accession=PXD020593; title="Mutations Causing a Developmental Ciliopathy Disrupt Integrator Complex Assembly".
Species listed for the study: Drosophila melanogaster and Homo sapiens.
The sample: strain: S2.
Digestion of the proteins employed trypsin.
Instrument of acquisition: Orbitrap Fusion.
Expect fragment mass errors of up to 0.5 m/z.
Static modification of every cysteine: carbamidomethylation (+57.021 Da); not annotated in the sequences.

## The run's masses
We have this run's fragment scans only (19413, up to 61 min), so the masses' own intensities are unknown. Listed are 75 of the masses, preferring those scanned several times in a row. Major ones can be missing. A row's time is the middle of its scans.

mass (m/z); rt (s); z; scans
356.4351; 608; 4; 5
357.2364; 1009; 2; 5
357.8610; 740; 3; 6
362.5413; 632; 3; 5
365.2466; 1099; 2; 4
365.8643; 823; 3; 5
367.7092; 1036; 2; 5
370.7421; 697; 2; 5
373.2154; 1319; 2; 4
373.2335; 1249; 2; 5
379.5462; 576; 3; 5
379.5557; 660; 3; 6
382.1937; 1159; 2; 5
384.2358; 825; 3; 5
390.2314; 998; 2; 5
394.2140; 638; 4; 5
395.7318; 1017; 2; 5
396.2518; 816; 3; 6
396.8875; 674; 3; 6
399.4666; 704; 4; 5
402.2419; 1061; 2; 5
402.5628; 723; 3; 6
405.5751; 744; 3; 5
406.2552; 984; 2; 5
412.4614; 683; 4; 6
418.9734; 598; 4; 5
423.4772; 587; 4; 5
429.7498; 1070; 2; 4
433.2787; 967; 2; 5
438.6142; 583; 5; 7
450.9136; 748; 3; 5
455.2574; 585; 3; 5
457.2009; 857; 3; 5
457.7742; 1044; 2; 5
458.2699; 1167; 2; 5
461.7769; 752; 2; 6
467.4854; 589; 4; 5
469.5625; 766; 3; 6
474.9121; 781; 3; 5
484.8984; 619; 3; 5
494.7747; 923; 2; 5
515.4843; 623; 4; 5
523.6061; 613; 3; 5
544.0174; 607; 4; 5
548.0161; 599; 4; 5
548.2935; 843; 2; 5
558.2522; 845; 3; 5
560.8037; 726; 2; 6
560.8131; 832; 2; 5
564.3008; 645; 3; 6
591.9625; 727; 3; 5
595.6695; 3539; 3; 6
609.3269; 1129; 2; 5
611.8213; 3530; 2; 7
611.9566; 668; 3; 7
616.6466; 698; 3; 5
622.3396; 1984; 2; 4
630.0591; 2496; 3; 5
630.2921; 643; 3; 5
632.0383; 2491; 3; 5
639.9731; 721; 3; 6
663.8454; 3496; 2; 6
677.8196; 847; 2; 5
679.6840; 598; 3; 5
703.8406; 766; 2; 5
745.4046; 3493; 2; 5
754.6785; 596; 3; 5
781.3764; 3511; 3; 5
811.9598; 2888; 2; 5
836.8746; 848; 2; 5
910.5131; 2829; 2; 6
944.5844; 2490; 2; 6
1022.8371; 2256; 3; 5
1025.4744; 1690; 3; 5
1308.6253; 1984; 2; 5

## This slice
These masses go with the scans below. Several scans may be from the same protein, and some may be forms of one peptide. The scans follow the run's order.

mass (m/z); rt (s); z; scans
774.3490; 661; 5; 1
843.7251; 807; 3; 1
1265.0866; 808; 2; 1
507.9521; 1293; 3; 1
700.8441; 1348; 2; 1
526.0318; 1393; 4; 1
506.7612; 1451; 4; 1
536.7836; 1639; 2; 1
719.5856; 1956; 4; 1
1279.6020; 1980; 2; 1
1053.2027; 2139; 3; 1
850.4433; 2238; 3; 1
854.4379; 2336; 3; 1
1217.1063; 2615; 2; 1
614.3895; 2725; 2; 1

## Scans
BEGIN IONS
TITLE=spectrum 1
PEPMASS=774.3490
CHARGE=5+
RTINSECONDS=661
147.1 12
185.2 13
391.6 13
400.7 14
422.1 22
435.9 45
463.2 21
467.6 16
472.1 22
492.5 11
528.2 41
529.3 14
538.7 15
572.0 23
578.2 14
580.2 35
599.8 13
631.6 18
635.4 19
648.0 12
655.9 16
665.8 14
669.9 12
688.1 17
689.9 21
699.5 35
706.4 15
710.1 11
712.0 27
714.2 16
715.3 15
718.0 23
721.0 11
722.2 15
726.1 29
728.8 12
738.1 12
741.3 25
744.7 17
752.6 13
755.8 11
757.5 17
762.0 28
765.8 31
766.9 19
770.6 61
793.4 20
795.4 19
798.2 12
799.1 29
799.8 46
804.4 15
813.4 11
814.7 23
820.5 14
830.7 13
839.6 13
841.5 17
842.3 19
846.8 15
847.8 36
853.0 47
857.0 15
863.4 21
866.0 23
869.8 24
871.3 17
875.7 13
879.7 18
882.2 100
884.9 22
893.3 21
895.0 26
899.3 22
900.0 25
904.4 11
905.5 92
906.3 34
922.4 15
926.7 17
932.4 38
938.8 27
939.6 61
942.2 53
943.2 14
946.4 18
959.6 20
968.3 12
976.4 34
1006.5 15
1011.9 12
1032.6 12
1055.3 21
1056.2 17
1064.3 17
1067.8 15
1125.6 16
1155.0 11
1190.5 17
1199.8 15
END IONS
Fragment ions: 147.1 -> y1, 400.7 -> b7 2+, 528.2 -> b10 2+, 770.6 -> y21 3+, 799.8 -> y22 3+, 853.0 -> y23 3+, 871.3 -> b8, 882.2 -> y24 3+, 893.3 -> y8, 905.5 -> y25 3+, 942.2 -> b9, 943.2 -> b9 iso1, 976.4 -> y27 3+, 1155.0 -> y21 2+
Leading candidate: ESFHANNAALVASCSSSSNNHSHEEHVATNHASHVK - fairly confident, 95%

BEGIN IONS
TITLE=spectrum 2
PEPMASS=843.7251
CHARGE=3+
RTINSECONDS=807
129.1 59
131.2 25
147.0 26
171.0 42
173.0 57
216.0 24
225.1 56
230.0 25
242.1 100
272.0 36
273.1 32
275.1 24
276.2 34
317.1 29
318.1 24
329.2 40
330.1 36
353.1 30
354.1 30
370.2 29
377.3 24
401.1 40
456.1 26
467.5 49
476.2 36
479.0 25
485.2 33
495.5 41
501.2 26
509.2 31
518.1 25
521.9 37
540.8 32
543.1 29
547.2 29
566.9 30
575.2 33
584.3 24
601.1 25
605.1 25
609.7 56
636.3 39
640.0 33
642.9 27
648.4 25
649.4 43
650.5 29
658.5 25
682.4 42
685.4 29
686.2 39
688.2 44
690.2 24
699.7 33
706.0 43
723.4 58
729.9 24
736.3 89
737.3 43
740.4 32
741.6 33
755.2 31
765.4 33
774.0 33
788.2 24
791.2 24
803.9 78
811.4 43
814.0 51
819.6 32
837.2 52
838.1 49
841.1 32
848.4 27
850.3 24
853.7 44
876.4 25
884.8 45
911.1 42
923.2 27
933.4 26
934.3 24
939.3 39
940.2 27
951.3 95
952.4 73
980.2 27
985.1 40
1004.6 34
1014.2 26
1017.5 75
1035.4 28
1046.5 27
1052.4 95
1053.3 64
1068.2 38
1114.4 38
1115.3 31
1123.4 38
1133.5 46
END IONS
Fragment ions: 242.1 -> b2, 276.2 -> y2, 329.2 -> b3, 377.3 -> y3, 609.7 -> b12 2+, 649.4 -> y6, 699.7 -> y14 2+, 736.3 -> y7, 737.3 -> y7 iso1, 837.2 -> y8, 876.4 -> a9, 933.4 -> y9-H2O, 951.3 -> y9, 952.4 -> y9 iso1, 1017.5 -> b10, 1035.4 -> y10-NH3, 1052.4 -> y10, 1053.3 -> y10 iso1, 1123.4 -> y11
Leading candidate: LQSSESASNINSSTATNTSSANTTR - confident, 99%

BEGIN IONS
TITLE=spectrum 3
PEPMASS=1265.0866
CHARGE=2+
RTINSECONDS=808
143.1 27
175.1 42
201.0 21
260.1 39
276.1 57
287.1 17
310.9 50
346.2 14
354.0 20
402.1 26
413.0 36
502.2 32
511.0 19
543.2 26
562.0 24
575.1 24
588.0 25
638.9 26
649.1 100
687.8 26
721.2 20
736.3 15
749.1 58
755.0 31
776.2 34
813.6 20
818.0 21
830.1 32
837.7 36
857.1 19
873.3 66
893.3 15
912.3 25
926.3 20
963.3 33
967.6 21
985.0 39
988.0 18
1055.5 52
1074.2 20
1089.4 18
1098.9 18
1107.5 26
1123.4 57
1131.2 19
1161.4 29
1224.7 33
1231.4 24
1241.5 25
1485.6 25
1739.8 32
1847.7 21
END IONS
The same neutral mass as scan 2, at another charge and at about the same time. Shared peaks include scan 2's y2, y6, y7 and y11.
Fragment ions: 175.1 -> y1, 276.1 -> y2, 562.0 -> y5, 649.1 -> y6, 736.3 -> y7, 813.6 -> y16 2+, 1123.4 -> y11, 1131.2 -> b11, 1224.7 -> y12, 1739.8 -> y17
Leading candidate: LQSSESASNINSSTATNTSSANTTR - fairly confident, 90%

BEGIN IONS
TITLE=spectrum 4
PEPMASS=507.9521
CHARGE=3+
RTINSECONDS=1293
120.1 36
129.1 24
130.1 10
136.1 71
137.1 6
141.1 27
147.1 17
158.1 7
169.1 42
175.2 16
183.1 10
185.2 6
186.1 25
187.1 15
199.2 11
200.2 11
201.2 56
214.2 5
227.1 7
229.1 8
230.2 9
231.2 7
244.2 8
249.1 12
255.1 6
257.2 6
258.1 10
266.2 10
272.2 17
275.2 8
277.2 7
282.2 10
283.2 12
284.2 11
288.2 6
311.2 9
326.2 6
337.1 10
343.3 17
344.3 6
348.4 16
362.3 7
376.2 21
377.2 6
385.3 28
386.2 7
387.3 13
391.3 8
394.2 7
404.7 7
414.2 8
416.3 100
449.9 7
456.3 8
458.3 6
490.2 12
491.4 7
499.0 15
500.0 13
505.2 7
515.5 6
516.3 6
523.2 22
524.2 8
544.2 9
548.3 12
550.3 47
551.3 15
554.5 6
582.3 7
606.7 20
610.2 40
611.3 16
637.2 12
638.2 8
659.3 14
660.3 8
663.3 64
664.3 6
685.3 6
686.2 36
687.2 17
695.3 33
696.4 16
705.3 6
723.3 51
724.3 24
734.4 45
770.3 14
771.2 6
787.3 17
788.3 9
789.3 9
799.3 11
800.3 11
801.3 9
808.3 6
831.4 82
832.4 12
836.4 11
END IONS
Fragment ions: 120.1 -> immonium F, 136.1 -> immonium Y, 147.1 -> y1, 201.2 -> a2, 229.1 -> b2, 258.1 -> y2-NH3, 275.2 -> y2, 362.3 -> b7 2+, 376.2 -> y3, 377.2 -> y3 iso1, 505.2 -> y4-H2O, 523.2 -> y4, 524.2 -> y4 iso1, 610.2 -> b6, 611.3 -> b6 iso1, 686.2 -> y5, 687.2 -> y5 iso1, 723.3 -> b7, 724.3 -> b7 iso1, 799.3 -> y6, 836.4 -> b8
Leading candidate: IDRPAGIIYFTQK - confident, 99%

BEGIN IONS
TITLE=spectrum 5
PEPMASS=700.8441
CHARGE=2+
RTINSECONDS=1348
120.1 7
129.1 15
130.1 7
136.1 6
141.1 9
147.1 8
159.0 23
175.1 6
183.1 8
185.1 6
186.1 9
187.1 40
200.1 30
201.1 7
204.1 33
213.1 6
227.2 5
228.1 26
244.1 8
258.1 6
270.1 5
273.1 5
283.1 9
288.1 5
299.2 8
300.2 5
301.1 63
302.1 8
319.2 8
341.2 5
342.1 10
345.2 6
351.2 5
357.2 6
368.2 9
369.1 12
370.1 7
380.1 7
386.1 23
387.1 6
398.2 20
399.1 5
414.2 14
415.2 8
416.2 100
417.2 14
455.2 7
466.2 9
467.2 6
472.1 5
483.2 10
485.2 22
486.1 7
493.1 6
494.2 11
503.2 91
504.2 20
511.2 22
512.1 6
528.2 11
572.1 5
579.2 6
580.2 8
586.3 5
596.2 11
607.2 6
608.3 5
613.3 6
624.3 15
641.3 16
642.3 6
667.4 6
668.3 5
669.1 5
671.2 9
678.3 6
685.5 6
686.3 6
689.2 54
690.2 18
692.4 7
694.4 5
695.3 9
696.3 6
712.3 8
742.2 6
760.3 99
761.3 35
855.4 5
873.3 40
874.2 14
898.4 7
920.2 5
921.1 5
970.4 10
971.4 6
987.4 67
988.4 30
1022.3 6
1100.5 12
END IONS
Fragment ions: 129.1 -> y1-H2O, 147.1 -> y1, 186.1 -> y2-H2O, 187.1 -> b2, 204.1 -> y2, 273.1 -> a3, 283.1 -> b3-H2O, 301.1 -> b3, 319.2 -> y3, 386.1 -> a4, 398.2 -> y4-H2O, 414.2 -> b4, 416.2 -> y4, 417.2 -> y4 iso1, 485.2 -> y5-H2O or y9-H2O 2+, 494.2 -> y9 2+, 503.2 -> y5, 504.2 -> y5 iso1, 511.2 -> b5-NH3, 512.1 -> b5-NH3 iso1, 528.2 -> b5, 613.3 -> a6, 624.3 -> b6-NH3, 641.3 -> b6, 642.3 -> b6 iso1, 689.2 -> y6, 690.2 -> y6 iso1, 694.4 -> b7-H2O, 695.3 -> b7-NH3, 696.3 -> b7-NH3 iso1, 712.3 -> b7, 742.2 -> y7-H2O, 760.3 -> y7, 761.3 -> y7 iso1, 855.4 -> y8-H2O, 873.3 -> y8, 874.2 -> y8 iso1, 898.4 -> b8, 970.4 -> y9-NH3, 971.4 -> y9-NH3 iso1, 987.4 -> y9, 988.4 -> y9 iso1, 1100.5 -> y10
Leading candidate: GENINIAWSPDGK - confident, 99%

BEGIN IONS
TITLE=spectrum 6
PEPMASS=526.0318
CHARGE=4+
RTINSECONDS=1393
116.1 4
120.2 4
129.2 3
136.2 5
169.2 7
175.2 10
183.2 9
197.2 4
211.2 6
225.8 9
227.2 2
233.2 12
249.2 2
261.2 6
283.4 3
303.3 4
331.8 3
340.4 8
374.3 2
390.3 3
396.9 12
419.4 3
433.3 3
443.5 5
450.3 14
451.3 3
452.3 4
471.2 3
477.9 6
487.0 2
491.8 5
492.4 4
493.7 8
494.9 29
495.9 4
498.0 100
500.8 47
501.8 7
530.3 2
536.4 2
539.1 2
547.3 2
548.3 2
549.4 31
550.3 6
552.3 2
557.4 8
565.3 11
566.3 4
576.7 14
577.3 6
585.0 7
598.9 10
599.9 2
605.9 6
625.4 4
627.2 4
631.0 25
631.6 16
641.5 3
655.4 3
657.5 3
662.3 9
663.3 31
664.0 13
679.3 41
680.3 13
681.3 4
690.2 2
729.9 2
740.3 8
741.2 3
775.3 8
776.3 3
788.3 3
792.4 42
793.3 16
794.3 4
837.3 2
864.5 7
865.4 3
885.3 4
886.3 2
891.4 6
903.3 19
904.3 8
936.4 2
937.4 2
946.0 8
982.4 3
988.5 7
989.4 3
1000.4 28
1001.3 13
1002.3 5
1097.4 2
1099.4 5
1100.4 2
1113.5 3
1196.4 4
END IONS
Fragment ions: 120.2 -> immonium F, 136.2 -> immonium Y, 175.2 -> y1, 183.2 -> a2, 211.2 -> b2, 225.8 -> y3 2+, 303.3 -> y2, 374.3 -> b3, 396.9 -> y6 2+, 450.3 -> y3, 451.3 -> y3 iso1, 494.9 -> y8 2+, 557.4 -> b9 2+, 565.3 -> y4, 566.3 -> y4 iso1, 576.7 -> y14 3+, 605.9 -> b10 2+, 631.0 -> y15 3+, 655.4 -> b11 2+, 662.3 -> y5-NH3, 663.3 -> y16 3+, 679.3 -> y5, 680.3 -> y5 iso1, 729.9 -> y12 2+, 775.3 -> y6-NH3, 776.3 -> y6-NH3 iso1, 792.4 -> y6, 793.3 -> y6 iso1, 864.5 -> y14 2+, 946.0 -> y15 2+, 988.5 -> y8, 989.4 -> y8 iso1, 1113.5 -> b9
Leading candidate: LPYIRPEEDPVLNDFKR - confident, 99%

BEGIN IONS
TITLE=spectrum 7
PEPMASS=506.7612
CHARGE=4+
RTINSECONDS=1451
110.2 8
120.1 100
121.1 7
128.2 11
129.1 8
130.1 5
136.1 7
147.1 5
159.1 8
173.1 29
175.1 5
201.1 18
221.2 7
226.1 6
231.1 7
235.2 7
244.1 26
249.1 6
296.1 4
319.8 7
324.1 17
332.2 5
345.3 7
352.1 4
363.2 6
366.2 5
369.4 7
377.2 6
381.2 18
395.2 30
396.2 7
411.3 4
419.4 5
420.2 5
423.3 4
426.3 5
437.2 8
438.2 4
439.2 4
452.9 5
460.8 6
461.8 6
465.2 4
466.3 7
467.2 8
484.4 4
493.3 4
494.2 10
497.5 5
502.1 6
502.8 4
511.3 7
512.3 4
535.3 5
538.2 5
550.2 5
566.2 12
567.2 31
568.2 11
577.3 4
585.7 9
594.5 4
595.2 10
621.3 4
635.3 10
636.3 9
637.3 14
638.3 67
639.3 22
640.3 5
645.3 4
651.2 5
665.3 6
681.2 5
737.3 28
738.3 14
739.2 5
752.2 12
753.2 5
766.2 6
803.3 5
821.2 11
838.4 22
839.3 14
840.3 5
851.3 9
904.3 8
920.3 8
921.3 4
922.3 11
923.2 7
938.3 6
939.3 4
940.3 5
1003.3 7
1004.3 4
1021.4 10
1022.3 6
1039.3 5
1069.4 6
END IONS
Fragment ions: 120.1 -> immonium F, 147.1 -> y1, 159.1 -> immonium W, 173.1 -> a2, 201.1 -> b2, 244.1 -> y2, 381.2 -> y3, 550.2 -> y4-NH3, 566.2 -> b5, 567.2 -> y4, 568.2 -> y4 iso1, 621.3 -> y5-NH3, 635.3 -> b12-H2O 2+, 637.3 -> a6, 638.3 -> y5, 639.3 -> y5 iso1, 665.3 -> b6, 737.3 -> y6, 738.3 -> y6 iso1, 838.4 -> y7, 839.3 -> y7 iso1, 851.3 -> b8, 938.3 -> b9
Leading candidate: VTDIHVDASTFTVAWHPK - confident, 99%

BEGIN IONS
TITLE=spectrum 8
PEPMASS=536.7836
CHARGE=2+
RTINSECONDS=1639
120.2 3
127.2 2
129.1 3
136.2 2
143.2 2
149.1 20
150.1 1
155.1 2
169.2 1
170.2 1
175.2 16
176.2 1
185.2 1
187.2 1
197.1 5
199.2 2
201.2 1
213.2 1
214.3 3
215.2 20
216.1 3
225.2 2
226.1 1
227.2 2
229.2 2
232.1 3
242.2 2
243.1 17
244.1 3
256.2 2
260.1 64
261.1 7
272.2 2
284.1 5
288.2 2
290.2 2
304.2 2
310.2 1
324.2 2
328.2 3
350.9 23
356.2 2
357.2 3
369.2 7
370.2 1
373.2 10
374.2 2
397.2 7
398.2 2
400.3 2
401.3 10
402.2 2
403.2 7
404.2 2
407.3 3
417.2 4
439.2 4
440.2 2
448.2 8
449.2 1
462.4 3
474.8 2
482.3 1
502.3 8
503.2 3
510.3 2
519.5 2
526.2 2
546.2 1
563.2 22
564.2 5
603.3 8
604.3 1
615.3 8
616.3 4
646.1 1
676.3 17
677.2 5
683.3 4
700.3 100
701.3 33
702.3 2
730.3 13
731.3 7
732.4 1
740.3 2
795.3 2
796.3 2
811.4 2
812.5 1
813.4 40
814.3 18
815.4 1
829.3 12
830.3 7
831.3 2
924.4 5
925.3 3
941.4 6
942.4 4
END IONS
Fragment ions: 175.2 -> y1, 232.1 -> a2, 242.2 -> b2-H2O, 243.1 -> b2-NH3, 260.1 -> b2, 304.2 -> y2, 350.9 -> y5 2+, 373.2 -> b3, 374.2 -> b3 iso1, 407.3 -> y6 2+, 417.2 -> y3, 603.3 -> y4, 604.3 -> y4 iso1, 683.3 -> y5-NH3, 700.3 -> y5, 701.3 -> y5 iso1, 813.4 -> y6, 814.3 -> y6 iso1
Leading candidate: MQLPWLER - confident, 99%

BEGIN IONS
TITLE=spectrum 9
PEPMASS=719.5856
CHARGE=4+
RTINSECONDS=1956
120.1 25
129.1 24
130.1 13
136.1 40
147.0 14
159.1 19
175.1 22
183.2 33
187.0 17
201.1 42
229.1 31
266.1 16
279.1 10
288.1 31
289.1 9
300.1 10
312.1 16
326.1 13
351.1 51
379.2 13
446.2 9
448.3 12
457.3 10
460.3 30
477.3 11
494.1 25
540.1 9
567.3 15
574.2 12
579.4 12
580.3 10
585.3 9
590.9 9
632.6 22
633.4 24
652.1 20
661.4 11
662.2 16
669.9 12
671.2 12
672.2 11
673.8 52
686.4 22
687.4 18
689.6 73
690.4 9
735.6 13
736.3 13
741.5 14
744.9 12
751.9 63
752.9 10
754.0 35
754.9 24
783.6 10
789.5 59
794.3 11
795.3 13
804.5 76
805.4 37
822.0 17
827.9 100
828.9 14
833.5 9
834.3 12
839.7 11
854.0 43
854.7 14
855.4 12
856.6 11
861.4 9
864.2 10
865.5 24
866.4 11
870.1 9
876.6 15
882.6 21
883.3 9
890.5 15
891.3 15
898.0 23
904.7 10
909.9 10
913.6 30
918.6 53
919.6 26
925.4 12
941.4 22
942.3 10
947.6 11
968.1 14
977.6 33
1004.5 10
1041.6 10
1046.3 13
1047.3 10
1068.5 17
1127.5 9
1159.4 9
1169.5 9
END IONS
Fragment ions: 120.1 -> immonium F, 136.1 -> immonium Y, 175.1 -> y1, 279.1 -> b2, 446.2 -> y3, 494.1 -> b4, 585.3 -> b10 2+, 689.6 -> y11 2+, 754.0 -> y12 2+, 794.3 -> b7, 804.5 -> y13 2+, 854.0 -> y14 2+, 918.6 -> y15 2+, 941.4 -> b8, 942.3 -> b8 iso1, 968.1 -> y16 2+, 1041.6 -> y17 2+, 1127.5 -> y19 2+, 1169.5 -> b10
Leading candidate: YDTNKDGFVEVTELMVDMNLDRDR - confident, 99%

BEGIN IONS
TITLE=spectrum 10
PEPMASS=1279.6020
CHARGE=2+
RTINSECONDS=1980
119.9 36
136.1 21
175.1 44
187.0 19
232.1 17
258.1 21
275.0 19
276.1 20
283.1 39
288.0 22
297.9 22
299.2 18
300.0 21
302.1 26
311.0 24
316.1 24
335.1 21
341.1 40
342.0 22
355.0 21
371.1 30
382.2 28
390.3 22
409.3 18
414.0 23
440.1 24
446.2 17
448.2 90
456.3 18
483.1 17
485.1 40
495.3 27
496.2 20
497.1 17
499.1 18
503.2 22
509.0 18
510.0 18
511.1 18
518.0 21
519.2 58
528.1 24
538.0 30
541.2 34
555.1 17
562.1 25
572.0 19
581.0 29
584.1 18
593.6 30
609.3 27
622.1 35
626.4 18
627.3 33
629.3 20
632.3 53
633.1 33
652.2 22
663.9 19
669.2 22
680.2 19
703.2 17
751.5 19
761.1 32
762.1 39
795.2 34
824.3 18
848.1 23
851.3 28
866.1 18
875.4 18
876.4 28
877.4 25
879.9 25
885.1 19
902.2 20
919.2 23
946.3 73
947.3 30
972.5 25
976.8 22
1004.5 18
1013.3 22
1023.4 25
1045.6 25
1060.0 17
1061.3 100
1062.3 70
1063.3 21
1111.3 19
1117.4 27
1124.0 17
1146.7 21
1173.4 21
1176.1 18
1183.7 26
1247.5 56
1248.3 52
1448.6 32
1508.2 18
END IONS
Fragment ions: 119.9 -> immonium F, 175.1 -> y1, 283.1 -> a2, 288.0 -> y2, 311.0 -> b2, 382.2 -> b3, 448.2 -> y3, 483.1 -> b4, 519.2 -> y4, 609.3 -> b6-H2O, 627.3 -> b6, 632.3 -> y5, 680.2 -> b7-H2O, 761.1 -> y6, 795.2 -> b8-H2O, 875.4 -> y7, 946.3 -> y8, 947.3 -> y8 iso1, 1061.3 -> y9, 1062.3 -> y9 iso1, 1111.3 -> b11, 1247.5 -> y10, 1248.3 -> y10 iso1
Leading candidate: YFATGSADAQVSLWDANELACLR - confident, 99%

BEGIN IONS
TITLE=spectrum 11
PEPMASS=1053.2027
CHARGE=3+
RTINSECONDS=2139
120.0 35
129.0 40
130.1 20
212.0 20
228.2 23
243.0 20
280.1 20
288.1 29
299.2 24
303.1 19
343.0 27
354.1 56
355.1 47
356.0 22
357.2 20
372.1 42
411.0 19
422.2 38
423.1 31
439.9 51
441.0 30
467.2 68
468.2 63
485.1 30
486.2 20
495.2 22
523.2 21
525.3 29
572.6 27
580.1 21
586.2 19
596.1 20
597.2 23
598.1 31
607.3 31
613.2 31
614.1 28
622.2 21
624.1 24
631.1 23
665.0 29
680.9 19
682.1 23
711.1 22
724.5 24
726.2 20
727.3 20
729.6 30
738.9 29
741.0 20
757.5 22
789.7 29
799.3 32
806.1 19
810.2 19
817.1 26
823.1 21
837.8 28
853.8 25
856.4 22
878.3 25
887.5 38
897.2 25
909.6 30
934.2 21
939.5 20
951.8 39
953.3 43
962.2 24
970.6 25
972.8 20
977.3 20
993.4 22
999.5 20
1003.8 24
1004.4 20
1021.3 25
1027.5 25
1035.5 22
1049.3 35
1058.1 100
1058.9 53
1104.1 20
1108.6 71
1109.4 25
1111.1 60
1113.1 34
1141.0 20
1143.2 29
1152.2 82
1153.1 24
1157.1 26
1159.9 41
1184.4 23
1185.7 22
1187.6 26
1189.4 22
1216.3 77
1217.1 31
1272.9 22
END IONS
Fragment ions: 120.0 -> immonium F, 354.1 -> b4-H2O or y6 2+, 372.1 -> b4, 485.1 -> b5, 597.2 -> b6-NH3, 607.3 -> y5, 727.3 -> b7, 757.5 -> b15 2+, 823.1 -> y15 2+, 887.5 -> y16 2+, 953.3 -> y17 2+, 993.4 -> b20 2+, 1035.5 -> y9, 1058.1 -> y19 2+, 1108.6 -> y20 2+, 1152.2 -> y21 2+, 1187.6 -> y22 2+, 1216.3 -> y23 2+, 1272.9 -> y24 2+
Leading candidate: EGANLELGASTPLMEASQEGHTDLVSFLLK - fairly confident, 90%

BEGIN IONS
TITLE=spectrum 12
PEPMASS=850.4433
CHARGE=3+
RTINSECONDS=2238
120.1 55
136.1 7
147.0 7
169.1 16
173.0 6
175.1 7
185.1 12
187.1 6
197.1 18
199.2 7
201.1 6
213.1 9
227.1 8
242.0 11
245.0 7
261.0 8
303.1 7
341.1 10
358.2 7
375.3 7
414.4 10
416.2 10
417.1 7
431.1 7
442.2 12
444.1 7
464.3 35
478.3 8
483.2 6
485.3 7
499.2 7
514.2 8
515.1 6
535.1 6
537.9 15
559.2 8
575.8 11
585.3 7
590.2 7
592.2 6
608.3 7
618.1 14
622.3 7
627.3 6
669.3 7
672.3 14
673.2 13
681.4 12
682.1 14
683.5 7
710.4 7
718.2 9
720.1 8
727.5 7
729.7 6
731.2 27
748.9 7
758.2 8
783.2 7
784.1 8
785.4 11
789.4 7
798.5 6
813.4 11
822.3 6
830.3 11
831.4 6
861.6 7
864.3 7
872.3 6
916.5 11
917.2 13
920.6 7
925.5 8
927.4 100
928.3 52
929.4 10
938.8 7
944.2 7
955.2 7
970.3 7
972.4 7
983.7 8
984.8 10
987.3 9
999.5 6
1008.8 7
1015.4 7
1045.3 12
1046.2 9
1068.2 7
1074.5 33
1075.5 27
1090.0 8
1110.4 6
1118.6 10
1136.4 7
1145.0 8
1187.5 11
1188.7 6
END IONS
Fragment ions: 120.1 -> immonium F, 175.1 -> y1, 185.1 -> a2, 213.1 -> b2, 303.1 -> y2, 341.1 -> b3, 416.2 -> y3, 442.2 -> b4, 464.3 -> y8 2+, 537.9 -> y9 2+, 618.1 -> y5, 682.1 -> b12 2+, 731.2 -> y6, 830.3 -> y7, 831.4 -> y7 iso1, 927.4 -> y8, 928.3 -> y8 iso1, 987.3 -> b9, 1074.5 -> y9, 1075.5 -> y9 iso1, 1187.5 -> y10, 1188.7 -> y10 iso1
Leading candidate: LVQTNSACLNNFLFPVLSDIQR - confident, 99%

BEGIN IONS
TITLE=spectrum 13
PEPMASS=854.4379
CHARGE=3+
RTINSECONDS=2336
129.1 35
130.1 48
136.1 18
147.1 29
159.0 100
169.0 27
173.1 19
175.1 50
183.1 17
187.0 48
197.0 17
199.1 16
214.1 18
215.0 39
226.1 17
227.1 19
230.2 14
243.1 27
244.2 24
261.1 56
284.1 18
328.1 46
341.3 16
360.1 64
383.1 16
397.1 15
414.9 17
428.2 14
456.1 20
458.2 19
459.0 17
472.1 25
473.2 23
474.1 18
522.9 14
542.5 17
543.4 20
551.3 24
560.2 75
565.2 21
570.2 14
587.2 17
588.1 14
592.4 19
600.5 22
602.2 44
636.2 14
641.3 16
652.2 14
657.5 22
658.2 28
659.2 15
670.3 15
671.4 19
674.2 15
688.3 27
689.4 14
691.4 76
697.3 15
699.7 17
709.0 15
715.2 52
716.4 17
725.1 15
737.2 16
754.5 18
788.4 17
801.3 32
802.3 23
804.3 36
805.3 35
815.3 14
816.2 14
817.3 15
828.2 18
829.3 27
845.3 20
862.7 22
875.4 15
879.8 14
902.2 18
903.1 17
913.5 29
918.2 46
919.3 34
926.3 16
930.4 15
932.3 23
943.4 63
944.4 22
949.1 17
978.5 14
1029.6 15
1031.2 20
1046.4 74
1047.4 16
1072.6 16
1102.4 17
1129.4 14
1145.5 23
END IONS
Fragment ions: 147.1 -> y1, 159.0 -> immonium W, 261.1 -> y2, 360.1 -> y3, 456.1 -> y4-NH3, 472.1 -> b5-NH3 or b9 2+, 473.2 -> y4, 560.2 -> y5, 565.2 -> b10 2+, 602.2 -> b6, 691.4 -> y6, 697.3 -> b7-H2O, 709.0 -> b13 2+, 715.2 -> b7, 716.4 -> b7 iso1, 804.3 -> y7, 815.3 -> b15 2+, 829.3 -> b8, 926.3 -> b9-NH3, 932.3 -> y8, 943.4 -> b9, 944.4 -> b9 iso1, 1046.4 -> y9, 1047.4 -> y9 iso1, 1129.4 -> b10, 1145.5 -> y10
Leading candidate: KSASDILNNWATDVNQLMSLVNK - confident, 99%

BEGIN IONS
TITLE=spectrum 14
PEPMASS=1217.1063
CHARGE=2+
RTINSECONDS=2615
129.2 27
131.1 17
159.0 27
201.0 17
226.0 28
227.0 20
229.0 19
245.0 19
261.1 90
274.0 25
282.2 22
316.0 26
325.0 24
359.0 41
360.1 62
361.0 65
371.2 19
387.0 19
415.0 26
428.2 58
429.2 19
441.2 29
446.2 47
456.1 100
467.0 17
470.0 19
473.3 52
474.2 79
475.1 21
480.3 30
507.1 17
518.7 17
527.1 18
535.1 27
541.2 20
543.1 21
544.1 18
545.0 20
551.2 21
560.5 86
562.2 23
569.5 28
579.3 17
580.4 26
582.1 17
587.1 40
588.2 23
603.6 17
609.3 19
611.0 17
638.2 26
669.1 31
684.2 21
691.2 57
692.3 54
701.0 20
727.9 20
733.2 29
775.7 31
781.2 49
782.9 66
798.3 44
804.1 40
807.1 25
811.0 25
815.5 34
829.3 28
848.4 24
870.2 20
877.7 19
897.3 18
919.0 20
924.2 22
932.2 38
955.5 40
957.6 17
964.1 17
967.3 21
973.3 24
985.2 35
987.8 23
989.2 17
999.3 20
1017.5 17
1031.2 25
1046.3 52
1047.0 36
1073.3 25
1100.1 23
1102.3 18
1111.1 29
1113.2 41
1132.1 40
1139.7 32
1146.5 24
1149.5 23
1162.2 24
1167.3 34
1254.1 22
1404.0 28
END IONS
Compared with scan 13, the neutral mass is about 128.09 Da lighter. Recurring here: that scan's y2, y3, y4, y5, y6, y7, y8 and y9. Shifted by that mass: scan 13's b6 to 474.2 (b5 here), b7 to 587.1 (b6 here), b9 to 815.5 (b8 here).
Fragment ions: 131.1 -> a2, 261.1 -> y2, 360.1 -> y3, 361.0 -> b4, 456.1 -> b5-H2O, 473.3 -> y4, 474.2 -> b5, 475.1 -> b5 iso1, 543.1 -> y5-NH3, 560.5 -> y5, 587.1 -> b6, 684.2 -> b7-NH3, 691.2 -> y6, 798.3 -> b8-NH3, 804.1 -> y7, 815.5 -> b8, 932.2 -> y8, 1046.3 -> y9
Leading candidate: SASDILNNWATDVNQLMSLVNK - confident, 99%

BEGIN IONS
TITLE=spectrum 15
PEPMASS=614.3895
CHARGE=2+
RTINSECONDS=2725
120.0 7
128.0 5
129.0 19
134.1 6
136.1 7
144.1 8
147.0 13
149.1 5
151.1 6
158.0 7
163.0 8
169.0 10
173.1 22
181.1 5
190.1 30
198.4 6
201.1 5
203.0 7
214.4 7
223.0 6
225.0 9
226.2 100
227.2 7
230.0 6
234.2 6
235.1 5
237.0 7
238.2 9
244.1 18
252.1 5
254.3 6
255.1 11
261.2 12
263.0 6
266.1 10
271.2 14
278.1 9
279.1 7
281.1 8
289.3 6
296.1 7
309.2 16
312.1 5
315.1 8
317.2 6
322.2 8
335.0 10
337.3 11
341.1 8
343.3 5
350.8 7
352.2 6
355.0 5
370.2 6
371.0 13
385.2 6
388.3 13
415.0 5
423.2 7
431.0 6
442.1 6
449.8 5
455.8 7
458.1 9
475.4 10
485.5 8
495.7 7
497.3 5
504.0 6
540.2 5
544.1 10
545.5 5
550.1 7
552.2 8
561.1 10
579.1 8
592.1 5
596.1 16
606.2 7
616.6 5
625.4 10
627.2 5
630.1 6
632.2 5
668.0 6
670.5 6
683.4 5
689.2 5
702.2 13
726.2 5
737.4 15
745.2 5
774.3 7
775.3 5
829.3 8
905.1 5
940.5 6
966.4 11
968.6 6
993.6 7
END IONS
Fragment ions: none made
Leading candidate: none found

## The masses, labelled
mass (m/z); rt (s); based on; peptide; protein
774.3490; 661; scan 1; ESFHANNAALVASCSSSSNNHSHEEHVATNHASHVK; GckIII
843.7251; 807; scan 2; LQSSESASNINSSTATNTSSANTTR; mask
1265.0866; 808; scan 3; LQSSESASNINSSTATNTSSANTTR; mask
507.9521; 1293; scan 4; IDRPAGIIYFTQK; Rpn5
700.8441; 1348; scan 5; GENINIAWSPDGK; tex
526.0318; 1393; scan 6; LPYIRPEEDPVLNDFKR; CG1542
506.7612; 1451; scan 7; VTDIHVDASTFTVAWHPK; tex
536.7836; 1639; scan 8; MQLPWLER; CG1542
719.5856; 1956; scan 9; YDTNKDGFVEVTELMVDMNLDRDR; GCS2beta
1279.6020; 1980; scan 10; YFATGSADAQVSLWDANELACLR; tex
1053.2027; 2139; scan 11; EGANLELGASTPLMEASQEGHTDLVSFLLK; mask
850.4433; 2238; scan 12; LVQTNSACLNNFLFPVLSDIQR; GckIII
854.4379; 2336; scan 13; KSASDILNNWATDVNQLMSLVNK; Rpn5
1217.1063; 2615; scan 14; SASDILNNWATDVNQLMSLVNK; Rpn5
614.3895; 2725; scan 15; no label; -

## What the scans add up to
- Scans 1 and 12: 2 peptides of non-specific serine/threonine protein kinase (GckIII, Q8IGS1). These scans cover residues 504-539 and 547-568 of its 642 residues.
- Scans 2, 3 and 11: 2 peptides of Ankyrin repeat and KH domain-containing protein mask (mask, Q9VCA8). These scans cover residues 874-903 and 2919-2943 of its 4001 residues.
- Scans 4, 13 and 14: 3 peptides of GH11341p (Rpn5, Q9V3Z4). These scans cover residues 447-482 of its 502 residues.
- Scans 5, 7 and 10: 3 peptides of FI07663p (tex, Q9VHT2). These scans cover residues 115-127, 211-233 and 274-291 of its 320 residues.
- Scans 6 and 8: 2 peptides of Probable rRNA-processing protein EBP2 homolog (CG1542, Q9V9Z9). These scans cover residues 62-69 and 104-120 of its 307 residues.